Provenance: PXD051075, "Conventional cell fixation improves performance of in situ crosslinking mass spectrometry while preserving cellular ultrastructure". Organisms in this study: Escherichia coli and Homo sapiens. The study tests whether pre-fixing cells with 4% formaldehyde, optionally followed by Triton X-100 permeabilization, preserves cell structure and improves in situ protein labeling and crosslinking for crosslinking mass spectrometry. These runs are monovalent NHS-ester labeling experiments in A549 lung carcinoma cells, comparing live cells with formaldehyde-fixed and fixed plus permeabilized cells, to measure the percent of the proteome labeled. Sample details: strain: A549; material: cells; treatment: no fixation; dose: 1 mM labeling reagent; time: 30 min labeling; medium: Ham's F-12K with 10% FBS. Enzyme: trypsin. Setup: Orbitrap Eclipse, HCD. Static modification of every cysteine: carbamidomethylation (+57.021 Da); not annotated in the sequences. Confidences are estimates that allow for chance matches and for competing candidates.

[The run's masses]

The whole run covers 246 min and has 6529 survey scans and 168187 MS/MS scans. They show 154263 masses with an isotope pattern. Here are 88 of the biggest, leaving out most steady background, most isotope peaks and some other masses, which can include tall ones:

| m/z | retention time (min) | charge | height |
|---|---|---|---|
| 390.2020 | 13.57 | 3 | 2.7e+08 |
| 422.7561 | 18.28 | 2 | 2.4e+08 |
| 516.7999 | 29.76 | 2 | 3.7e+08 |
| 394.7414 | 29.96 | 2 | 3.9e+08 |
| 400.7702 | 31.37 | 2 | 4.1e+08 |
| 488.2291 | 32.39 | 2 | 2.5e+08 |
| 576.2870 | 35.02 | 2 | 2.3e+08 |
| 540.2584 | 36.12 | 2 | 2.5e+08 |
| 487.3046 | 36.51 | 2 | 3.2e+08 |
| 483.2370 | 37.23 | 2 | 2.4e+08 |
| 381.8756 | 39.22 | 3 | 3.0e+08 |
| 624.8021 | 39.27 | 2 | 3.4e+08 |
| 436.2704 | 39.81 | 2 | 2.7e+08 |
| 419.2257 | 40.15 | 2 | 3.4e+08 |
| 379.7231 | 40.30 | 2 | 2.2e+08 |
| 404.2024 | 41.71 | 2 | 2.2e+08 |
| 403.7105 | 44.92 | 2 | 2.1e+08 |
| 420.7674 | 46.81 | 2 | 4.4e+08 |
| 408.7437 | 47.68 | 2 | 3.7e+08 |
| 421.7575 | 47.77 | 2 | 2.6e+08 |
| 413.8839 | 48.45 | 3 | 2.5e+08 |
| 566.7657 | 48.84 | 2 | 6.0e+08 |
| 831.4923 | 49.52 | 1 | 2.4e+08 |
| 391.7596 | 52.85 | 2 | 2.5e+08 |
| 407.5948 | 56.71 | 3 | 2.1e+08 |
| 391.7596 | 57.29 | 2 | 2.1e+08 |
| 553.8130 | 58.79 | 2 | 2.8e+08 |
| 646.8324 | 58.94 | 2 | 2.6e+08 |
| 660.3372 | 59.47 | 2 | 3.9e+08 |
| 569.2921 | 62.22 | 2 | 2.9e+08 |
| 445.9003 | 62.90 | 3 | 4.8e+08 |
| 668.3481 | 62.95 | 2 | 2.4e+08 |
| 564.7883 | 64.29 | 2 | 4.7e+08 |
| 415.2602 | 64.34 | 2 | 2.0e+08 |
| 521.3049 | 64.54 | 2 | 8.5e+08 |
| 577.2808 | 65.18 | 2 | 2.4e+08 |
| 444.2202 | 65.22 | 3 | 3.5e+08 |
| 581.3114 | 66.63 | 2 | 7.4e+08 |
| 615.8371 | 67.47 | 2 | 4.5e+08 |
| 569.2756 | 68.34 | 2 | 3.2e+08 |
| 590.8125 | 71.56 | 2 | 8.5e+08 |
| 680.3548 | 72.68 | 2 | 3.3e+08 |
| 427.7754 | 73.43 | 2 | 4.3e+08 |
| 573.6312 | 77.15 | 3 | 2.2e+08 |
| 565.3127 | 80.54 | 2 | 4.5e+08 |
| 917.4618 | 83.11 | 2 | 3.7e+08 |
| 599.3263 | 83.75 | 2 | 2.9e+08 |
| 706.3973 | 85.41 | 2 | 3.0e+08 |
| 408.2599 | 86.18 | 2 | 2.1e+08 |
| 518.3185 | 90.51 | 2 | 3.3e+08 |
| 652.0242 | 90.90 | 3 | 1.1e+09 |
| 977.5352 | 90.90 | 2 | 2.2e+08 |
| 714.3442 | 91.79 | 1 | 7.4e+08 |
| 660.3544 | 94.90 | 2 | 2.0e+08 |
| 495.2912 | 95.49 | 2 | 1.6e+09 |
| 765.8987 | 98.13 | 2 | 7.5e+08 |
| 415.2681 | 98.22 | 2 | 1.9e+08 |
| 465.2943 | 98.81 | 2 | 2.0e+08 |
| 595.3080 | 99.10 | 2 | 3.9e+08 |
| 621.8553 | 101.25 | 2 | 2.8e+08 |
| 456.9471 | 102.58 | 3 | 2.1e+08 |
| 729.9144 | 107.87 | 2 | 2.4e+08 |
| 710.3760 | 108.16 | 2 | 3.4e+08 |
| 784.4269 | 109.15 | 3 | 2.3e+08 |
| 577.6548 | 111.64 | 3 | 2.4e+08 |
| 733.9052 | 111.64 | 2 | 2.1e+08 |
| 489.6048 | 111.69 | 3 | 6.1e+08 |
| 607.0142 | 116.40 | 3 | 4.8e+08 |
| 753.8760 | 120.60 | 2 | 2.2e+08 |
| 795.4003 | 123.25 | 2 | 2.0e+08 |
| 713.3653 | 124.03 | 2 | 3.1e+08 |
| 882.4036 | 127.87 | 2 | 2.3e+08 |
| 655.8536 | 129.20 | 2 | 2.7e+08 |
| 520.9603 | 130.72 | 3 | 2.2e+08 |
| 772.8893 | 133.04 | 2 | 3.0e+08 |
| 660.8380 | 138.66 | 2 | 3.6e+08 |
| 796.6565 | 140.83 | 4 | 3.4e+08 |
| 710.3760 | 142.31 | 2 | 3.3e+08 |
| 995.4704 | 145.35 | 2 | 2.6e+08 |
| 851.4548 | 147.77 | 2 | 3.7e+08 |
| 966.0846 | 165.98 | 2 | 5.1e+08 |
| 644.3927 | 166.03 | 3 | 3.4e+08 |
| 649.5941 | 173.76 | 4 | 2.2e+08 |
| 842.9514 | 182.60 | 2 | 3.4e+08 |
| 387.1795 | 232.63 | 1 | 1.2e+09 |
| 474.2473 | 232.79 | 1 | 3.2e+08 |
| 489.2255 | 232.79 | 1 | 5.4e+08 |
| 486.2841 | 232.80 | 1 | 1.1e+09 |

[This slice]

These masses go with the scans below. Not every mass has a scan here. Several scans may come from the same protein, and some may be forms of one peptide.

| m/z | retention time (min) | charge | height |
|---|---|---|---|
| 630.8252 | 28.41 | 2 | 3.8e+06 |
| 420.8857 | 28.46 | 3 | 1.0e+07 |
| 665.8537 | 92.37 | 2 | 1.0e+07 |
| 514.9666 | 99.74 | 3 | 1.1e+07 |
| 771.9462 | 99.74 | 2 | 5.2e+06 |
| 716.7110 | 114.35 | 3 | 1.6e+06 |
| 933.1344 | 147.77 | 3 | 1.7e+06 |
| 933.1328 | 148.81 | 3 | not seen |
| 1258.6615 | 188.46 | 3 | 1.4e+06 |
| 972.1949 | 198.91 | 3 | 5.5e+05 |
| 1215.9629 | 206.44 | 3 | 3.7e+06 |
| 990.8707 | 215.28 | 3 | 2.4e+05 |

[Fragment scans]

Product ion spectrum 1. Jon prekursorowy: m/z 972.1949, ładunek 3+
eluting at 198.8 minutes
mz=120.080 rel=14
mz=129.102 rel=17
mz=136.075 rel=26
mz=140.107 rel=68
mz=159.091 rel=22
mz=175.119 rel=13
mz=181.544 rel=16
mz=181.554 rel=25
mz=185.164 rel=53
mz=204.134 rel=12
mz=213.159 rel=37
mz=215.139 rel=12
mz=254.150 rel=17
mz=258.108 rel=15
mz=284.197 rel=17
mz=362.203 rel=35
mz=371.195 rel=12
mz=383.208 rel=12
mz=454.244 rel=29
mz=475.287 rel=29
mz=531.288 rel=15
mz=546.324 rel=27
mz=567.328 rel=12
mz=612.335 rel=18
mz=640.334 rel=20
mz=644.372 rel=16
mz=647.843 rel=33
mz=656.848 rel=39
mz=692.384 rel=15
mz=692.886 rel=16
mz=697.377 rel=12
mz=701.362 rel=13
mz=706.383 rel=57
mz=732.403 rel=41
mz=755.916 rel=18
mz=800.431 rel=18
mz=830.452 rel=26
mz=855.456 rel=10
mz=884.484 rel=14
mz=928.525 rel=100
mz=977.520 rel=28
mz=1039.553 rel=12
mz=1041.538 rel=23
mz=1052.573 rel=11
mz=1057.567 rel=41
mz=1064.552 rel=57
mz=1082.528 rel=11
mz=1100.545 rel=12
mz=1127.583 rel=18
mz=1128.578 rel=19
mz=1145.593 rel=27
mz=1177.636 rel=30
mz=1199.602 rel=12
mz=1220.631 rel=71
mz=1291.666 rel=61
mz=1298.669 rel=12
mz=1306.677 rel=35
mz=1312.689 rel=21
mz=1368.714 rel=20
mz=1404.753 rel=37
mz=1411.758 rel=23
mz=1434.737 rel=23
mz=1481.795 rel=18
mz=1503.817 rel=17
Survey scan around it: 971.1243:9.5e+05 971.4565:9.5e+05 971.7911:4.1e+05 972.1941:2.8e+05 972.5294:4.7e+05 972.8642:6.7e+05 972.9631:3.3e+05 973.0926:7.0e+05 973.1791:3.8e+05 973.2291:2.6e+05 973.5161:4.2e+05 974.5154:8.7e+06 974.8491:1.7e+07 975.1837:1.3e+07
Proposed sequence: VIADNVKDWSK[+56.0262]VVLAYEPVWAIGTGK
Probability correct: 0.90
Marked peaks: {"129.102": "y1-H2O", "136.075": "Y immonium", "159.091": "W immonium", "185.164": "a2", "204.134": "y2", "213.159": "b2", "284.197": "b3", "362.203": "y4", "383.208": "internal-PVW", "454.244": "internal-PVWA", "475.287": "y5", "546.324": "y6", "567.328": "internal-PVWAI", "612.335": "b6", "647.843": "b11-H2O^2", "656.848": "b11^2", "697.377": "b12-H2O^2", "706.383": "b12^2", "732.403": "y7", "755.916": "b13^2", "855.456": "b8", "928.525": "y9", "1039.553": "y10-H2O", "1041.538": "b9", "1057.567": "y10", "1128.578": "b10", "1220.631": "y11", "1291.666": "y12", "1312.689": "b11", "1404.753": "y13", "1411.758": "b12", "1503.817": "y14"}

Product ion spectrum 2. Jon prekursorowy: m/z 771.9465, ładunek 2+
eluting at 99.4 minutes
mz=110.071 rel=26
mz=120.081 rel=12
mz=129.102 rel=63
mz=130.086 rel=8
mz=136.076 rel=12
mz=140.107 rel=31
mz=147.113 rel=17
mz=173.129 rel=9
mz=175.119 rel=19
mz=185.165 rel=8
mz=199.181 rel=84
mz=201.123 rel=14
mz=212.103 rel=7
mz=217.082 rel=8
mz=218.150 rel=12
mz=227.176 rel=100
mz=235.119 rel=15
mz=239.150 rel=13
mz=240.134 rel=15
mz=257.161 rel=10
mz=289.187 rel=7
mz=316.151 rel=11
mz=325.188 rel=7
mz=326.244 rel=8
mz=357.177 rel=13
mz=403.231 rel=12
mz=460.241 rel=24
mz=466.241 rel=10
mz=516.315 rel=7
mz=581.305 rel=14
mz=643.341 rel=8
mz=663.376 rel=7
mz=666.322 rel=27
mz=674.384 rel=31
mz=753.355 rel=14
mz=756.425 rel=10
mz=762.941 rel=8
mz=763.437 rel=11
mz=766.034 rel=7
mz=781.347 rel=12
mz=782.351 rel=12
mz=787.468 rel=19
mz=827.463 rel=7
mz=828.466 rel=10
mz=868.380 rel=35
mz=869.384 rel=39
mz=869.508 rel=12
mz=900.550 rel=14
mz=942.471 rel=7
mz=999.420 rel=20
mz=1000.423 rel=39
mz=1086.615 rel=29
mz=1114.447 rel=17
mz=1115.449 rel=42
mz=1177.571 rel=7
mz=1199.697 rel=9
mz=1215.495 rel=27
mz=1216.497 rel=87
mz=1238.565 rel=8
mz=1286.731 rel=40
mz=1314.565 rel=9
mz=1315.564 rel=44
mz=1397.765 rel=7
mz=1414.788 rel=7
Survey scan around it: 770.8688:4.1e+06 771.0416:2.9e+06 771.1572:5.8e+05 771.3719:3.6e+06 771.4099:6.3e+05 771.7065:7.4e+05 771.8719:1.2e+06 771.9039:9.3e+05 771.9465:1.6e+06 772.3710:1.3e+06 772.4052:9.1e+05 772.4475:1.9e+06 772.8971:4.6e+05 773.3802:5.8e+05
Proposed sequence: KQSLGELIGTLNAAK
Probability correct: 0.99
Marked peaks: {"129.102": "y1-H2O", "130.086": "y1-NH3", "147.113": "y1", "201.123": "y2-NH3", "218.150": "y2", "239.150": "b2-H2O", "240.134": "b2-NH3", "257.161": "b2", "289.187": "y3", "403.231": "y4", "516.315": "y5", "643.341": "b6", "663.376": "b13^2", "674.384": "y7", "756.425": "b7", "762.941": "p-H2O^2", "763.437": "p-NH3^2", "787.468": "y8", "869.508": "b8", "900.550": "y9", "1086.615": "y11", "1199.697": "y12", "1286.731": "y13", "1397.765": "y14-NH3", "1414.788": "y14"}
Probably co-isolated: LLVTDMSDAEQYR/2 at m/z 770.87, with y1 175.119, b2 227.176, b3 326.244, y3 466.241, y5 666.322, y6 781.347, y7 868.380, y8 999.420, y9 1114.447, y10 1215.495, y11 1314.565

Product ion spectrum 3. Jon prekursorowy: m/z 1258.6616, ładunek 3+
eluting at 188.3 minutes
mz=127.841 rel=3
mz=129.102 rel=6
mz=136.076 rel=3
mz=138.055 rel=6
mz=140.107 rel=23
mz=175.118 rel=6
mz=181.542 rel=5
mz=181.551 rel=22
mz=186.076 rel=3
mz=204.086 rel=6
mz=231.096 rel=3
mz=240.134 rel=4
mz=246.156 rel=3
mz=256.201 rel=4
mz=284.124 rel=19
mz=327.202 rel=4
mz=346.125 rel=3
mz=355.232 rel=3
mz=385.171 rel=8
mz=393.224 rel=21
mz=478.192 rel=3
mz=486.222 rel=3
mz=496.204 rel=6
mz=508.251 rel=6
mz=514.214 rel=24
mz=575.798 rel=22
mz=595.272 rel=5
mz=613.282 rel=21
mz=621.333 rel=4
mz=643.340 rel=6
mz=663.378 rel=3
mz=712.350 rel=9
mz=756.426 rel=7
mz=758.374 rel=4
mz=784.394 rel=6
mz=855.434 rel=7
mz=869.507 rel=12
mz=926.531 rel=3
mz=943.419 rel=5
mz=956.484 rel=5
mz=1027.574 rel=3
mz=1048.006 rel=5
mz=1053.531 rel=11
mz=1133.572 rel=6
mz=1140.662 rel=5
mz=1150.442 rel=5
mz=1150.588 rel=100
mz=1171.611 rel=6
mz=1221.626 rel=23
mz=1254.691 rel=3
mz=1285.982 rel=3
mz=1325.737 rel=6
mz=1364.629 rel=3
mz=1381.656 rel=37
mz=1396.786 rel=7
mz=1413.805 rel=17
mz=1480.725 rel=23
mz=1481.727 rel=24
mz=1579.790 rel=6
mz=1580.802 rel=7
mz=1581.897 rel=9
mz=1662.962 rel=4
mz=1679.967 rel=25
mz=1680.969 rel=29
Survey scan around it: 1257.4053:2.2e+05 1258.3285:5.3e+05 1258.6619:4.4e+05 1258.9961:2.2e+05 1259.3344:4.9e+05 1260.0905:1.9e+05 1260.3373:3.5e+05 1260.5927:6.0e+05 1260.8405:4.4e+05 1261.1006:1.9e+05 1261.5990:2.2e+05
Proposed sequence: KQSLGELIGTLNAAK[+56.0262]VPADTEVVCAPPTAYIDFAR with an M+2 precursor
Probability correct: 0.90
Marked peaks: {"136.076": "Y immonium", "175.118": "y1", "231.096": "internal-TE", "240.134": "b2-NH3", "246.156": "y2", "284.124": "internal-PAD", "327.202": "internal-AAK[+56.0262]", "346.125": "internal-DTE", "355.232": "internal-AK[+56.0262]V", "385.171": "internal-PADT", "393.224": "y3", "508.251": "y4", "514.214": "internal-PADTE", "575.798": "y10^2", "613.282": "internal-PADTEV", "621.333": "y5", "643.340": "b6", "663.378": "b13^2", "756.426": "b7", "784.394": "y6", "855.434": "y7", "869.507": "b8", "926.531": "b9", "956.484": "y8", "1027.574": "b10", "1053.531": "y9", "1140.662": "b11", "1150.588": "y10", "1221.626": "y11", "1325.737": "b13", "1364.629": "y12-NH3", "1381.656": "y12", "1396.786": "b14", "1480.725": "y13", "1481.727": "y13 isotope", "1579.790": "y14", "1580.802": "y14 isotope", "1679.967": "b16", "1680.969": "b16 isotope"}

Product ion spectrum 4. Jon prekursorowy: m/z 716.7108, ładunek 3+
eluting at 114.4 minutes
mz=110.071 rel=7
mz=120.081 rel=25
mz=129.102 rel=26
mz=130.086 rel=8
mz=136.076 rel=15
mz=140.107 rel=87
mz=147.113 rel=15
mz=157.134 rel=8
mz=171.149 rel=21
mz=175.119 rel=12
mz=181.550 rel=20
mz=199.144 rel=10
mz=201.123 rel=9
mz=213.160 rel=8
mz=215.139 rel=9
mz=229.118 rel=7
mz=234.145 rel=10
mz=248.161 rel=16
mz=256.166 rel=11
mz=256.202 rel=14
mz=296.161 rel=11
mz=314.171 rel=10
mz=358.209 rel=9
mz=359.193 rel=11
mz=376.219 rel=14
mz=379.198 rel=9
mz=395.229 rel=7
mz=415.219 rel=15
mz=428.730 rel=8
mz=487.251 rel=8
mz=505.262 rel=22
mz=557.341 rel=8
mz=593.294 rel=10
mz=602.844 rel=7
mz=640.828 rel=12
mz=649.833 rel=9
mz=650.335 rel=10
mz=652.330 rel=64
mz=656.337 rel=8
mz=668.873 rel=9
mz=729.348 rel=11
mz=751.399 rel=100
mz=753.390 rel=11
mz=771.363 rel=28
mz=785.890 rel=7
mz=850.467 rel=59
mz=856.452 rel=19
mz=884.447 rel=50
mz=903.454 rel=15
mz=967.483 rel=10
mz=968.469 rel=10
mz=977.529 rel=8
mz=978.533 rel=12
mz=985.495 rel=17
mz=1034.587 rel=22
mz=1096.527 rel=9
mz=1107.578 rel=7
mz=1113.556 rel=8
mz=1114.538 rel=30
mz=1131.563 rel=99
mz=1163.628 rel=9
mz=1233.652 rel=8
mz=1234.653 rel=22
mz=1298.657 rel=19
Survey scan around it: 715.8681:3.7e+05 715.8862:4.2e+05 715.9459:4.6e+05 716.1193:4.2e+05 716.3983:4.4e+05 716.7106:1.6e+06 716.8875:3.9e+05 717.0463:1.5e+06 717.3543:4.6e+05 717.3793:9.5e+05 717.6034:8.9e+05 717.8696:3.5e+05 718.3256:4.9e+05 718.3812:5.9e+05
Proposed sequence: LDEREAGITEK[+56.0262]VVFEQTK
Probability correct: 0.90
Marked peaks: {"120.081": "F immonium", "129.102": "y1-H2O", "130.086": "y1-NH3", "147.113": "y1", "171.149": "internal-VV-CO", "199.144": "internal-VV", "201.123": "a2", "215.139": "internal-IT", "229.118": "b2", "248.161": "y2", "296.161": "internal-EK[+56.0262]-H2O", "314.171": "internal-EK[+56.0262]", "358.209": "y3-H2O", "359.193": "y3-NH3", "376.219": "y3", "415.219": "internal-TEK[+56.0262]", "487.251": "y4-H2O", "505.262": "y4", "640.828": "b11-H2O^2", "649.833": "b11^2", "650.335": "b11^2 isotope", "652.330": "y5", "751.399": "y6", "771.363": "b7", "850.467": "y7", "856.452": "a8", "884.447": "b8", "967.483": "b9-H2O", "968.469": "b9-NH3", "985.495": "b9", "1034.587": "y8", "1096.527": "b10-H2O", "1114.538": "b10", "1163.628": "y9", "1298.657": "b11"}

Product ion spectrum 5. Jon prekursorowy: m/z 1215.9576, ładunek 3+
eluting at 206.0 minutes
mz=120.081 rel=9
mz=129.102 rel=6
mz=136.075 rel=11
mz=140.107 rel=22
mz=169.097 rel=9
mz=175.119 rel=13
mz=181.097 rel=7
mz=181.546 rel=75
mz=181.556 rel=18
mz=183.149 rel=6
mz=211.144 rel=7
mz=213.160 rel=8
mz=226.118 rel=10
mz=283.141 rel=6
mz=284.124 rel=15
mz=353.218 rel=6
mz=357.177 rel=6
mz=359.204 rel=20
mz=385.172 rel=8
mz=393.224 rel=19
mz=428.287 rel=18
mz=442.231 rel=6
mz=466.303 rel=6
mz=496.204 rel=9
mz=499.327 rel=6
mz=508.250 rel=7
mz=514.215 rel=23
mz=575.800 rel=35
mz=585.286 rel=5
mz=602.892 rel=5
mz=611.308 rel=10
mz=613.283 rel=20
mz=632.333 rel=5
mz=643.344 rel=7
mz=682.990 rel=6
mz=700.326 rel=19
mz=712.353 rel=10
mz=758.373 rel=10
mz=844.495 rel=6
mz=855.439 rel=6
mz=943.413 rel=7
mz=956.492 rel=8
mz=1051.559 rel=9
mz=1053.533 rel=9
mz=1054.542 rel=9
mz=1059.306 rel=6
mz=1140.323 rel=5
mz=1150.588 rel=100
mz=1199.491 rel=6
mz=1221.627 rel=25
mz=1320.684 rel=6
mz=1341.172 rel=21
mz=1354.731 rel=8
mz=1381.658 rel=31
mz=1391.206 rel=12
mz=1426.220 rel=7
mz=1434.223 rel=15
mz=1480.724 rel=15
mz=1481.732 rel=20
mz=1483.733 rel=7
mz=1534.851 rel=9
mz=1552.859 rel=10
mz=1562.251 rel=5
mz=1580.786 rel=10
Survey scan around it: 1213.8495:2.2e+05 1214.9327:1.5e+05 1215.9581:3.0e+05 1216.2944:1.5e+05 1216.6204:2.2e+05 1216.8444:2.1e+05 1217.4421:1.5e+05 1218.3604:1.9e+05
Proposed sequence: QSLGELIGTLN[+0.9840]AAK[+56.0262]VPADTEVVCAPPTAYIDFAR with an M+1 precursor
Probability correct: 0.30
Could also be: Q[+0.9840]SLGELIGTLNAAK[+56.0262]VPADTEVVCAPPTAYIDFAR with an M+1 precursor (confidence 0.10); something unlisted (confidence 0.60)
Marked peaks, assuming the first: {"120.081": "F immonium", "136.075": "Y immonium", "175.119": "y1", "284.124": "internal-PAD", "385.172": "internal-PADT", "393.224": "y3", "442.231": "internal-N[+0.9840]AAK[+56.0262]", "508.250": "y4", "514.215": "internal-PADTE", "575.800": "y10^2", "613.283": "internal-PADTEV", "643.344": "internal-PPTAYI", "855.439": "y7", "956.492": "y8", "1053.533": "y9", "1054.542": "y9 isotope", "1150.588": "y10", "1221.627": "y11", "1381.658": "y12", "1480.724": "y13", "1481.732": "y13 isotope", "1534.851": "b15-H2O", "1552.859": "b15"}

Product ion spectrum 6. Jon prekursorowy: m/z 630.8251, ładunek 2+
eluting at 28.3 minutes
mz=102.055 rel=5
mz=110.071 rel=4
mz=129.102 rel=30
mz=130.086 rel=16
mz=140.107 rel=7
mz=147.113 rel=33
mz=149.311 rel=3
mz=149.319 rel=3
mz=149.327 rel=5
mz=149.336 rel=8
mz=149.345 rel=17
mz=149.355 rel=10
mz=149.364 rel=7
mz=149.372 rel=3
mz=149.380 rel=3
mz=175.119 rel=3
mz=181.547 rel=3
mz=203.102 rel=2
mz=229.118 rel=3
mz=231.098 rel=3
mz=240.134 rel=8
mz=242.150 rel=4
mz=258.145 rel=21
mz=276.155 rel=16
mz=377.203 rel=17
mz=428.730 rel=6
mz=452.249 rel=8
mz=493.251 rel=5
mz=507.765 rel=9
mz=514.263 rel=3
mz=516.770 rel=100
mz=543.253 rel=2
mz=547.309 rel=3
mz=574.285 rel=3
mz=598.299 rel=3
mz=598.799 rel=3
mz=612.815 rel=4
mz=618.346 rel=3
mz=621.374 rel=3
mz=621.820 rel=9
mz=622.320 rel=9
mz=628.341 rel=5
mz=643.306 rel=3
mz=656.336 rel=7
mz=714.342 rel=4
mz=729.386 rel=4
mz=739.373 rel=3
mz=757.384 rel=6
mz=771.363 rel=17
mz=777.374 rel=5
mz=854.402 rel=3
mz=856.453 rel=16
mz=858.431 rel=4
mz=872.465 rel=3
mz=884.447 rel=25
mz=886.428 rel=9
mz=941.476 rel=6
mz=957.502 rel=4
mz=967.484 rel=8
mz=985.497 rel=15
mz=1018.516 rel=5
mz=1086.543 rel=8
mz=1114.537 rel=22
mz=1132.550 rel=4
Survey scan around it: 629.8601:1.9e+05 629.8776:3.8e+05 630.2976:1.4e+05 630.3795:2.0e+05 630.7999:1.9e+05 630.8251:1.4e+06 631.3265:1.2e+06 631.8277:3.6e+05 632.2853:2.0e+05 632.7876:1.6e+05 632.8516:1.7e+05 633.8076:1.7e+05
Compared with scan 4, the neutral mass is about 887.47 Da lighter. Recurring here: that scan's b2, b7, b8, b9, b10 and y1. Shifted by that mass: scan 4's y9 to 276.155 (y2 here).
Proposed sequence: LDEREAGITEK
Probability correct: 0.99
Marked peaks: {"102.055": "E immonium", "129.102": "y1-H2O", "130.086": "y1-NH3", "147.113": "y1", "203.102": "internal-TE-CO", "229.118": "b2", "231.098": "internal-TE", "242.150": "internal-AGI", "258.145": "y2-H2O", "276.155": "y2", "377.203": "y3", "452.249": "y8^2", "493.251": "b9^2", "507.765": "y9-H2O^2", "514.263": "b4", "516.770": "y9^2", "547.309": "y5", "574.285": "y10^2", "618.346": "y6", "621.820": "p-H2O^2", "622.320": "p-H2O^2 isotope", "643.306": "b5", "714.342": "b6", "771.363": "b7", "856.453": "a8", "884.447": "b8", "957.502": "a9", "967.484": "b9-H2O", "985.497": "b9", "1086.543": "a10", "1114.537": "b10"}

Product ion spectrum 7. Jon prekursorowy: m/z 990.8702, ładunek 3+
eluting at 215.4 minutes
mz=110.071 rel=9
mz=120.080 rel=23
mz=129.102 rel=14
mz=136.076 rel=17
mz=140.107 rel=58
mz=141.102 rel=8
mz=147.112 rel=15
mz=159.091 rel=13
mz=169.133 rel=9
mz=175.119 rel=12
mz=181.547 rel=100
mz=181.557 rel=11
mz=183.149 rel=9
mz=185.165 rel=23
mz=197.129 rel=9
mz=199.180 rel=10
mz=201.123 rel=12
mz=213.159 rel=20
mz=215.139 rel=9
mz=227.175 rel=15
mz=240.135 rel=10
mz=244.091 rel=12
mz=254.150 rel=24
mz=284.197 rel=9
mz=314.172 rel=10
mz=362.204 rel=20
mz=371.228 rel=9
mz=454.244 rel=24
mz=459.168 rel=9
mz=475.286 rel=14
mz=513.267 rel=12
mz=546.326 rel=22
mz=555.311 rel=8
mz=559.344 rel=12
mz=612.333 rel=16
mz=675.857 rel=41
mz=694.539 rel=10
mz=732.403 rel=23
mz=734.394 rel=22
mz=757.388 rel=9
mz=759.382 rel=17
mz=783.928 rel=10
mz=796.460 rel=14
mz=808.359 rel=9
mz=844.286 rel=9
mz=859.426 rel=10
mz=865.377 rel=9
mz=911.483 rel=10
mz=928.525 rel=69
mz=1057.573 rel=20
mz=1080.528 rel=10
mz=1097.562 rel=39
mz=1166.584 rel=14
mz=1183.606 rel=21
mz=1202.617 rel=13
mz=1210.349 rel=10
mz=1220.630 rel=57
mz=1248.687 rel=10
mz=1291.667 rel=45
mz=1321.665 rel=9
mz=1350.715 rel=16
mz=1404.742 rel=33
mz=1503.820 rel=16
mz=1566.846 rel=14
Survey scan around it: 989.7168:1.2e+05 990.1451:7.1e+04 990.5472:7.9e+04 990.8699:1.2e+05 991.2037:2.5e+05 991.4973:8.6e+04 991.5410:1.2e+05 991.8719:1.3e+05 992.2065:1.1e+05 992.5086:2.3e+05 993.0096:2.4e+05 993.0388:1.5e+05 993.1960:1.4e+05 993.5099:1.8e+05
Relative to scan 1, the neutral mass is about 56.03 Da heavier. The peaks in common include that scan's y6, y7, y9, y10, y11, y12, y13 and y14. Moved by the same mass, divided by the ion's charge: that scan's b8 to 911.483, b9 to 1097.562, b12^2 to 734.394, b13^2 to 783.928.
Proposed sequence: VIADNVK[+56.0262]DWSK[+56.0262]VVLAYEPVWAIGTGK
Probability correct: 0.85
Could also be: something unlisted (confidence 0.15)
Marked peaks: {"129.102": "y1-H2O", "136.076": "Y immonium", "147.112": "y1", "159.091": "W immonium", "169.133": "internal-PV-CO", "185.165": "a2", "197.129": "internal-PV", "213.159": "b2", "284.197": "b3", "362.204": "y4", "371.228": "internal-SK[+56.0262]V", "454.244": "internal-PVWA", "475.286": "y5", "513.267": "b5", "546.326": "y6", "612.333": "b6", "675.857": "b11-H2O^2", "732.403": "y7", "734.394": "b12^2", "783.928": "b13^2", "796.460": "b7", "911.483": "b8", "928.525": "y9", "1057.573": "y10", "1080.528": "b9-NH3", "1097.562": "b9", "1166.584": "b10-H2O", "1202.617": "y11-H2O", "1220.630": "y11", "1291.667": "y12", "1350.715": "b11-H2O", "1404.742": "y13", "1503.820": "y14", "1566.846": "b13"}

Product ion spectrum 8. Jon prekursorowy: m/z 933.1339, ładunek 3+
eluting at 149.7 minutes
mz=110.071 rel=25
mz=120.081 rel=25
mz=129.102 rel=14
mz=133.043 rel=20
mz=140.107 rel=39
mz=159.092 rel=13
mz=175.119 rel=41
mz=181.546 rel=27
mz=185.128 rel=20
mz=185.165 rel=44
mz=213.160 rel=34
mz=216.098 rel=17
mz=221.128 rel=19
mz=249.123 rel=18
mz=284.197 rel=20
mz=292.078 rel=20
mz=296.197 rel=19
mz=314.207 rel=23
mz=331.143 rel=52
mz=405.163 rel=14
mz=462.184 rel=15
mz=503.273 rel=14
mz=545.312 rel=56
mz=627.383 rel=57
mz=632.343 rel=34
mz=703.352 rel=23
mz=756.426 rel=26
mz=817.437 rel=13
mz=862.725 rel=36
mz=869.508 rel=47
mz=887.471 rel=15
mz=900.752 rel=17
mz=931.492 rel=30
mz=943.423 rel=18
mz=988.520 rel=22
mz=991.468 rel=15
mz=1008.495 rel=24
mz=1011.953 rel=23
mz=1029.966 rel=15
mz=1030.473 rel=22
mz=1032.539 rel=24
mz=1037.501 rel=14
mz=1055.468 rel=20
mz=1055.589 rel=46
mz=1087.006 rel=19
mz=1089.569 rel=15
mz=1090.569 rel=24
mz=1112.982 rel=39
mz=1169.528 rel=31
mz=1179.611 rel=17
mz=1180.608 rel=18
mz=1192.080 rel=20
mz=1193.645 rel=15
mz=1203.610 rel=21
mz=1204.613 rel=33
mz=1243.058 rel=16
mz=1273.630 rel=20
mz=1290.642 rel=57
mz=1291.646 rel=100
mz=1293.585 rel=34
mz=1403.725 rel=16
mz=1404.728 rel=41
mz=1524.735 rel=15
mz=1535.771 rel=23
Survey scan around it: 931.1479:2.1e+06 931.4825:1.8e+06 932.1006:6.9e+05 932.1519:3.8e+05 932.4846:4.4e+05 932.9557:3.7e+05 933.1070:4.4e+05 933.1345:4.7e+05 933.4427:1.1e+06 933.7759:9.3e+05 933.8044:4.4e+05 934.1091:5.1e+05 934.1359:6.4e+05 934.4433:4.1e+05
Proposed sequence: IAVAAQNCYK[+56.0262]VTN[+0.9840]GAFTGEISPGMIK
Probability correct: 0.40
Could also be: something unlisted (confidence 0.60)
Marked peaks: {"120.081": "F immonium", "129.102": "y1-H2O", "133.043": "C(cam) immonium", "185.128": "b2", "284.197": "b3", "545.312": "y5", "632.343": "y6", "931.492": "y9", "991.468": "b9", "1032.539": "y10", "1179.611": "y11", "1180.608": "y11 isotope", "1290.642": "y13-NH3"}

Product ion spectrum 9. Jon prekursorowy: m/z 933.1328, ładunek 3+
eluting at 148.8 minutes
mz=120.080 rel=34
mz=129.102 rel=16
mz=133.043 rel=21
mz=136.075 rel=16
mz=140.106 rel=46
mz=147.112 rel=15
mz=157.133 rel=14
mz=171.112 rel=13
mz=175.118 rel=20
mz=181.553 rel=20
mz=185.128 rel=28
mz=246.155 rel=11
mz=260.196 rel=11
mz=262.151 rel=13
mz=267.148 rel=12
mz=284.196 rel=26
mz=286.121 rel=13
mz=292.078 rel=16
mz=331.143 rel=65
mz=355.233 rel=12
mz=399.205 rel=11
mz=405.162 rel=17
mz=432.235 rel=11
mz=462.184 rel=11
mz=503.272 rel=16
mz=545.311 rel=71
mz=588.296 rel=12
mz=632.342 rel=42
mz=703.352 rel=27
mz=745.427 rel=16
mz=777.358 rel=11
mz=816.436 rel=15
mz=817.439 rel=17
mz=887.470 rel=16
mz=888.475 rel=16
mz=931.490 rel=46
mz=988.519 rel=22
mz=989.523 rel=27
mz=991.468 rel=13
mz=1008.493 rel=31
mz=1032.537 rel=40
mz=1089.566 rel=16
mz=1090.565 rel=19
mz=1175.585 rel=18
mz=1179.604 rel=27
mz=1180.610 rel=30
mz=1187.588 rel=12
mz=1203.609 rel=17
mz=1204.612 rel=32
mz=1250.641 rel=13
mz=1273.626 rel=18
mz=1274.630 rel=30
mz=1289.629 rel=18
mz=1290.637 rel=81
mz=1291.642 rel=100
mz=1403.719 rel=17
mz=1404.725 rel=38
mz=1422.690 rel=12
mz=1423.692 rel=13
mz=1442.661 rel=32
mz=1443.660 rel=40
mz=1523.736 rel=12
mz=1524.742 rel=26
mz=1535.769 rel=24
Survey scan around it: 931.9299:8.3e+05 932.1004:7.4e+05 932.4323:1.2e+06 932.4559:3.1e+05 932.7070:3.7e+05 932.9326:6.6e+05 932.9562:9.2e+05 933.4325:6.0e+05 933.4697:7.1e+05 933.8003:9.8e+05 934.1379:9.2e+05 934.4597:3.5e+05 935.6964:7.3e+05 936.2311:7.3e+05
Proposed sequence: IAVAAQNCYK[+56.0262]VTN[+0.9840]GAFTGEISPGMIK
Probability correct: 0.90
Marked peaks: {"120.080": "F immonium", "129.102": "y1-H2O", "133.043": "C(cam) immonium", "136.075": "Y immonium", "147.112": "y1", "157.133": "a2", "185.128": "b2", "260.196": "y2", "284.196": "b3", "286.121": "internal-PGM", "355.233": "b4", "399.205": "internal-PGMI", "545.311": "y5", "588.296": "b10^2", "632.342": "y6", "745.427": "y7", "931.490": "y9", "991.468": "b9", "1032.537": "y10", "1175.585": "b10", "1179.604": "y11", "1180.610": "y11 isotope", "1250.641": "y12", "1290.637": "y13-NH3", "1291.642": "y13-NH3 isotope", "1422.690": "y14", "1423.692": "y14 isotope", "1523.736": "y15"}

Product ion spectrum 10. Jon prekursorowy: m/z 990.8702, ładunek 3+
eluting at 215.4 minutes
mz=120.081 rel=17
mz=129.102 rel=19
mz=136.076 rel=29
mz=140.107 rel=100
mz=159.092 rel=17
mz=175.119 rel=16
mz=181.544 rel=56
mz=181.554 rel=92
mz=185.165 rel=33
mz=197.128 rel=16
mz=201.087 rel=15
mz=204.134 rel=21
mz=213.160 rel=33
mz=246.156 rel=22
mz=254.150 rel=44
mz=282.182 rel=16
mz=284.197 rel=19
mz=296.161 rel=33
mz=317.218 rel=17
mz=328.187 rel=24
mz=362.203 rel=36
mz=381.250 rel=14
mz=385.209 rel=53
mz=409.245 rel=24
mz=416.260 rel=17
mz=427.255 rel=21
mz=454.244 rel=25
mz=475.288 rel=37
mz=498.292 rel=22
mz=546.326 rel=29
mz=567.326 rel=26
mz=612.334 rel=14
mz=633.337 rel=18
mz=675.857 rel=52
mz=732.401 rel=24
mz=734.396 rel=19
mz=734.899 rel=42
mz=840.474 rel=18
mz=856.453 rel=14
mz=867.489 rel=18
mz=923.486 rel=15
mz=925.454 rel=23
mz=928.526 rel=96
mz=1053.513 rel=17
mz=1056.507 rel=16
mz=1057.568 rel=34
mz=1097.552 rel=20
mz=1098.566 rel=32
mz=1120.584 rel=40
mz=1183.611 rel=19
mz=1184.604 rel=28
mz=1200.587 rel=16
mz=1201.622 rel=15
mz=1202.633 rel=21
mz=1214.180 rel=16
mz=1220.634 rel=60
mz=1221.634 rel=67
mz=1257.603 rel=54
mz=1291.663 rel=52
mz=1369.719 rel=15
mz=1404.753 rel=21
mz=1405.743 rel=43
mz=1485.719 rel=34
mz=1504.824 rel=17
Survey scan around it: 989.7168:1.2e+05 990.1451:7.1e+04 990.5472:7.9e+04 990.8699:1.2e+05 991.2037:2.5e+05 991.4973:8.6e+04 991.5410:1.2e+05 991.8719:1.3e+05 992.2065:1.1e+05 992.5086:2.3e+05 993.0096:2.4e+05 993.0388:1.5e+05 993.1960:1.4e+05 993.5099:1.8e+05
The same precursor as scan 7 and at about the same time. Shared peaks include scan 7's y5, y6, y7, y9, y10, y11, y12 and y13.
Proposed sequence: VIADNVK[+56.0262]DWSK[+56.0262]VVLAYEPVWAIGTGK
Probability correct: 0.80
Could also be: something unlisted (confidence 0.20)
Marked peaks: {"129.102": "y1-H2O", "136.076": "Y immonium", "159.092": "W immonium", "185.165": "a2", "204.134": "y2", "213.160": "b2", "284.197": "b3", "362.203": "y4", "454.244": "internal-PVWA", "475.288": "y5", "546.326": "y6", "567.326": "internal-PVWAI", "612.334": "b6", "675.857": "b11-H2O^2", "732.401": "y7", "734.396": "b12^2", "840.474": "b14^2", "928.526": "y9", "1057.568": "y10", "1184.604": "b10", "1202.633": "y11-H2O", "1220.634": "y11", "1221.634": "y11 isotope", "1291.663": "y12", "1404.753": "y13"}

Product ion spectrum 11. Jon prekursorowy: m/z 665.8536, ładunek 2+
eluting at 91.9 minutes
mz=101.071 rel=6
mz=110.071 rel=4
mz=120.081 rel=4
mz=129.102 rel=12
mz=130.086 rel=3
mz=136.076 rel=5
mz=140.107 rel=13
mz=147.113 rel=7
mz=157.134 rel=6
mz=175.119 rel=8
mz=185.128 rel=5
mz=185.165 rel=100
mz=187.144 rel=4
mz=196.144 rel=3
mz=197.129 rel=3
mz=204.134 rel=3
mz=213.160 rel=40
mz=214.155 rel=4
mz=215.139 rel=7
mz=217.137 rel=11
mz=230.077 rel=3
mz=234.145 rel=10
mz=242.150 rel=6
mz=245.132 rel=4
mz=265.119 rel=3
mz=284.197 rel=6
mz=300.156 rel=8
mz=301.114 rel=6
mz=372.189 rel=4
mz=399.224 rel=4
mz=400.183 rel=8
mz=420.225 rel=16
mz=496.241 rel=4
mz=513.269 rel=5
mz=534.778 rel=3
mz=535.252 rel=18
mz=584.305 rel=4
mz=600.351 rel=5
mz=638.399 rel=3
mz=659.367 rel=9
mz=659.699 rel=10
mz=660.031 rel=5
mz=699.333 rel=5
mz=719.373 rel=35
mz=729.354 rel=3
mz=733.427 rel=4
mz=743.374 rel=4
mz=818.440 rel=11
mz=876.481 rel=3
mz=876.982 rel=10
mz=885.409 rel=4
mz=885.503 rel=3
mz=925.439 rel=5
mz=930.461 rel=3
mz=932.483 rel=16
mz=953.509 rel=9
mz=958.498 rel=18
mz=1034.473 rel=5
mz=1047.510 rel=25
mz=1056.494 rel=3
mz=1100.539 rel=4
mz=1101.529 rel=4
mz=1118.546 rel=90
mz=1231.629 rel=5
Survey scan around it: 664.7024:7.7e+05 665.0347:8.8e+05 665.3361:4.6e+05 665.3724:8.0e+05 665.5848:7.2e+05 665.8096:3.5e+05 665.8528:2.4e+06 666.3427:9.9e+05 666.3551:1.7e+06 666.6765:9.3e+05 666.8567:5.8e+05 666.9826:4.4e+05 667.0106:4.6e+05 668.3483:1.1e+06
Compared with scan 7, this peptide measures about 1639.90 Da lighter. Shared peaks include scan 7's b2, b3, b5 and y1.
Proposed sequence: VIADNVK[+56.0262]DWSK
Probability correct: 0.90
Marked peaks: {"129.102": "y1-H2O", "130.086": "y1-NH3", "147.113": "y1", "157.134": "internal-IA-CO", "185.128": "internal-IA", "185.165": "a2", "213.160": "b2", "230.077": "internal-DN", "234.145": "y2", "284.197": "b3", "300.156": "internal-K[+56.0262]D", "301.114": "internal-ADN", "399.224": "b4", "400.183": "internal-ADNV", "420.225": "y3", "496.241": "b5-NH3", "513.269": "b5", "535.252": "y4", "719.373": "y5", "818.440": "y6", "932.483": "y7", "1047.510": "y8", "1100.539": "y9-H2O", "1101.529": "y9-NH3", "1118.546": "y9", "1231.629": "y10"}

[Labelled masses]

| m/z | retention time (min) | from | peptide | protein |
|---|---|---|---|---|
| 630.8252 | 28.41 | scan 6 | LDEREAGITEK | TPI1 |
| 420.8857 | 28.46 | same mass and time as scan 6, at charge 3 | LDEREAGITEK | TPI1 |
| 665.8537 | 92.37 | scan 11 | VIADNVK[+56.0262]DWSK | TPI1 |
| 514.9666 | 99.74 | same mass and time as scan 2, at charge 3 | KQSLGELIGTLNAAK | TPI1 |
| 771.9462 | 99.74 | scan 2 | KQSLGELIGTLNAAK | TPI1 |
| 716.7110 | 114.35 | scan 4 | LDEREAGITEK[+56.0262]VVFEQTK | TPI1 |
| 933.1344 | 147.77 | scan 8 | IAVAAQNCYK[+56.0262]VTN[+0.9840]GAFTGEISPGMIK (only a guess) | TPI1, if the peptide is right |
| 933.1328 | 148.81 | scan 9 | IAVAAQNCYK[+56.0262]VTN[+0.9840]GAFTGEISPGMIK | TPI1 |
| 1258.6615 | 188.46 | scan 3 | KQSLGELIGTLNAAK[+56.0262]VPADTEVVCAPPTAYIDFAR with an M+2 precursor | TPI1 |
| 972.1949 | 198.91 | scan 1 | VIADNVKDWSK[+56.0262]VVLAYEPVWAIGTGK | TPI1 |
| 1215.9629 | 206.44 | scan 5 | QSLGELIGTLN[+0.9840]AAK[+56.0262]VPADTEVVCAPPTAYIDFAR with an M+1 precursor (only a guess) | TPI1, if the peptide is right |
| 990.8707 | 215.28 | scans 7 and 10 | VIADNVK[+56.0262]DWSK[+56.0262]VVLAYEPVWAIGTGK | TPI1 |

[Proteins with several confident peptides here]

- Scans 1, 2, 3, 4, 6, 7, 9 and 11: 7 peptides of Triosephosphate isomerase (TPI1, P60174). These scans cover residues 19-53, 60-85 and 132-175 of its 249 residues. Scans 5, 8 and 10 may belong here too.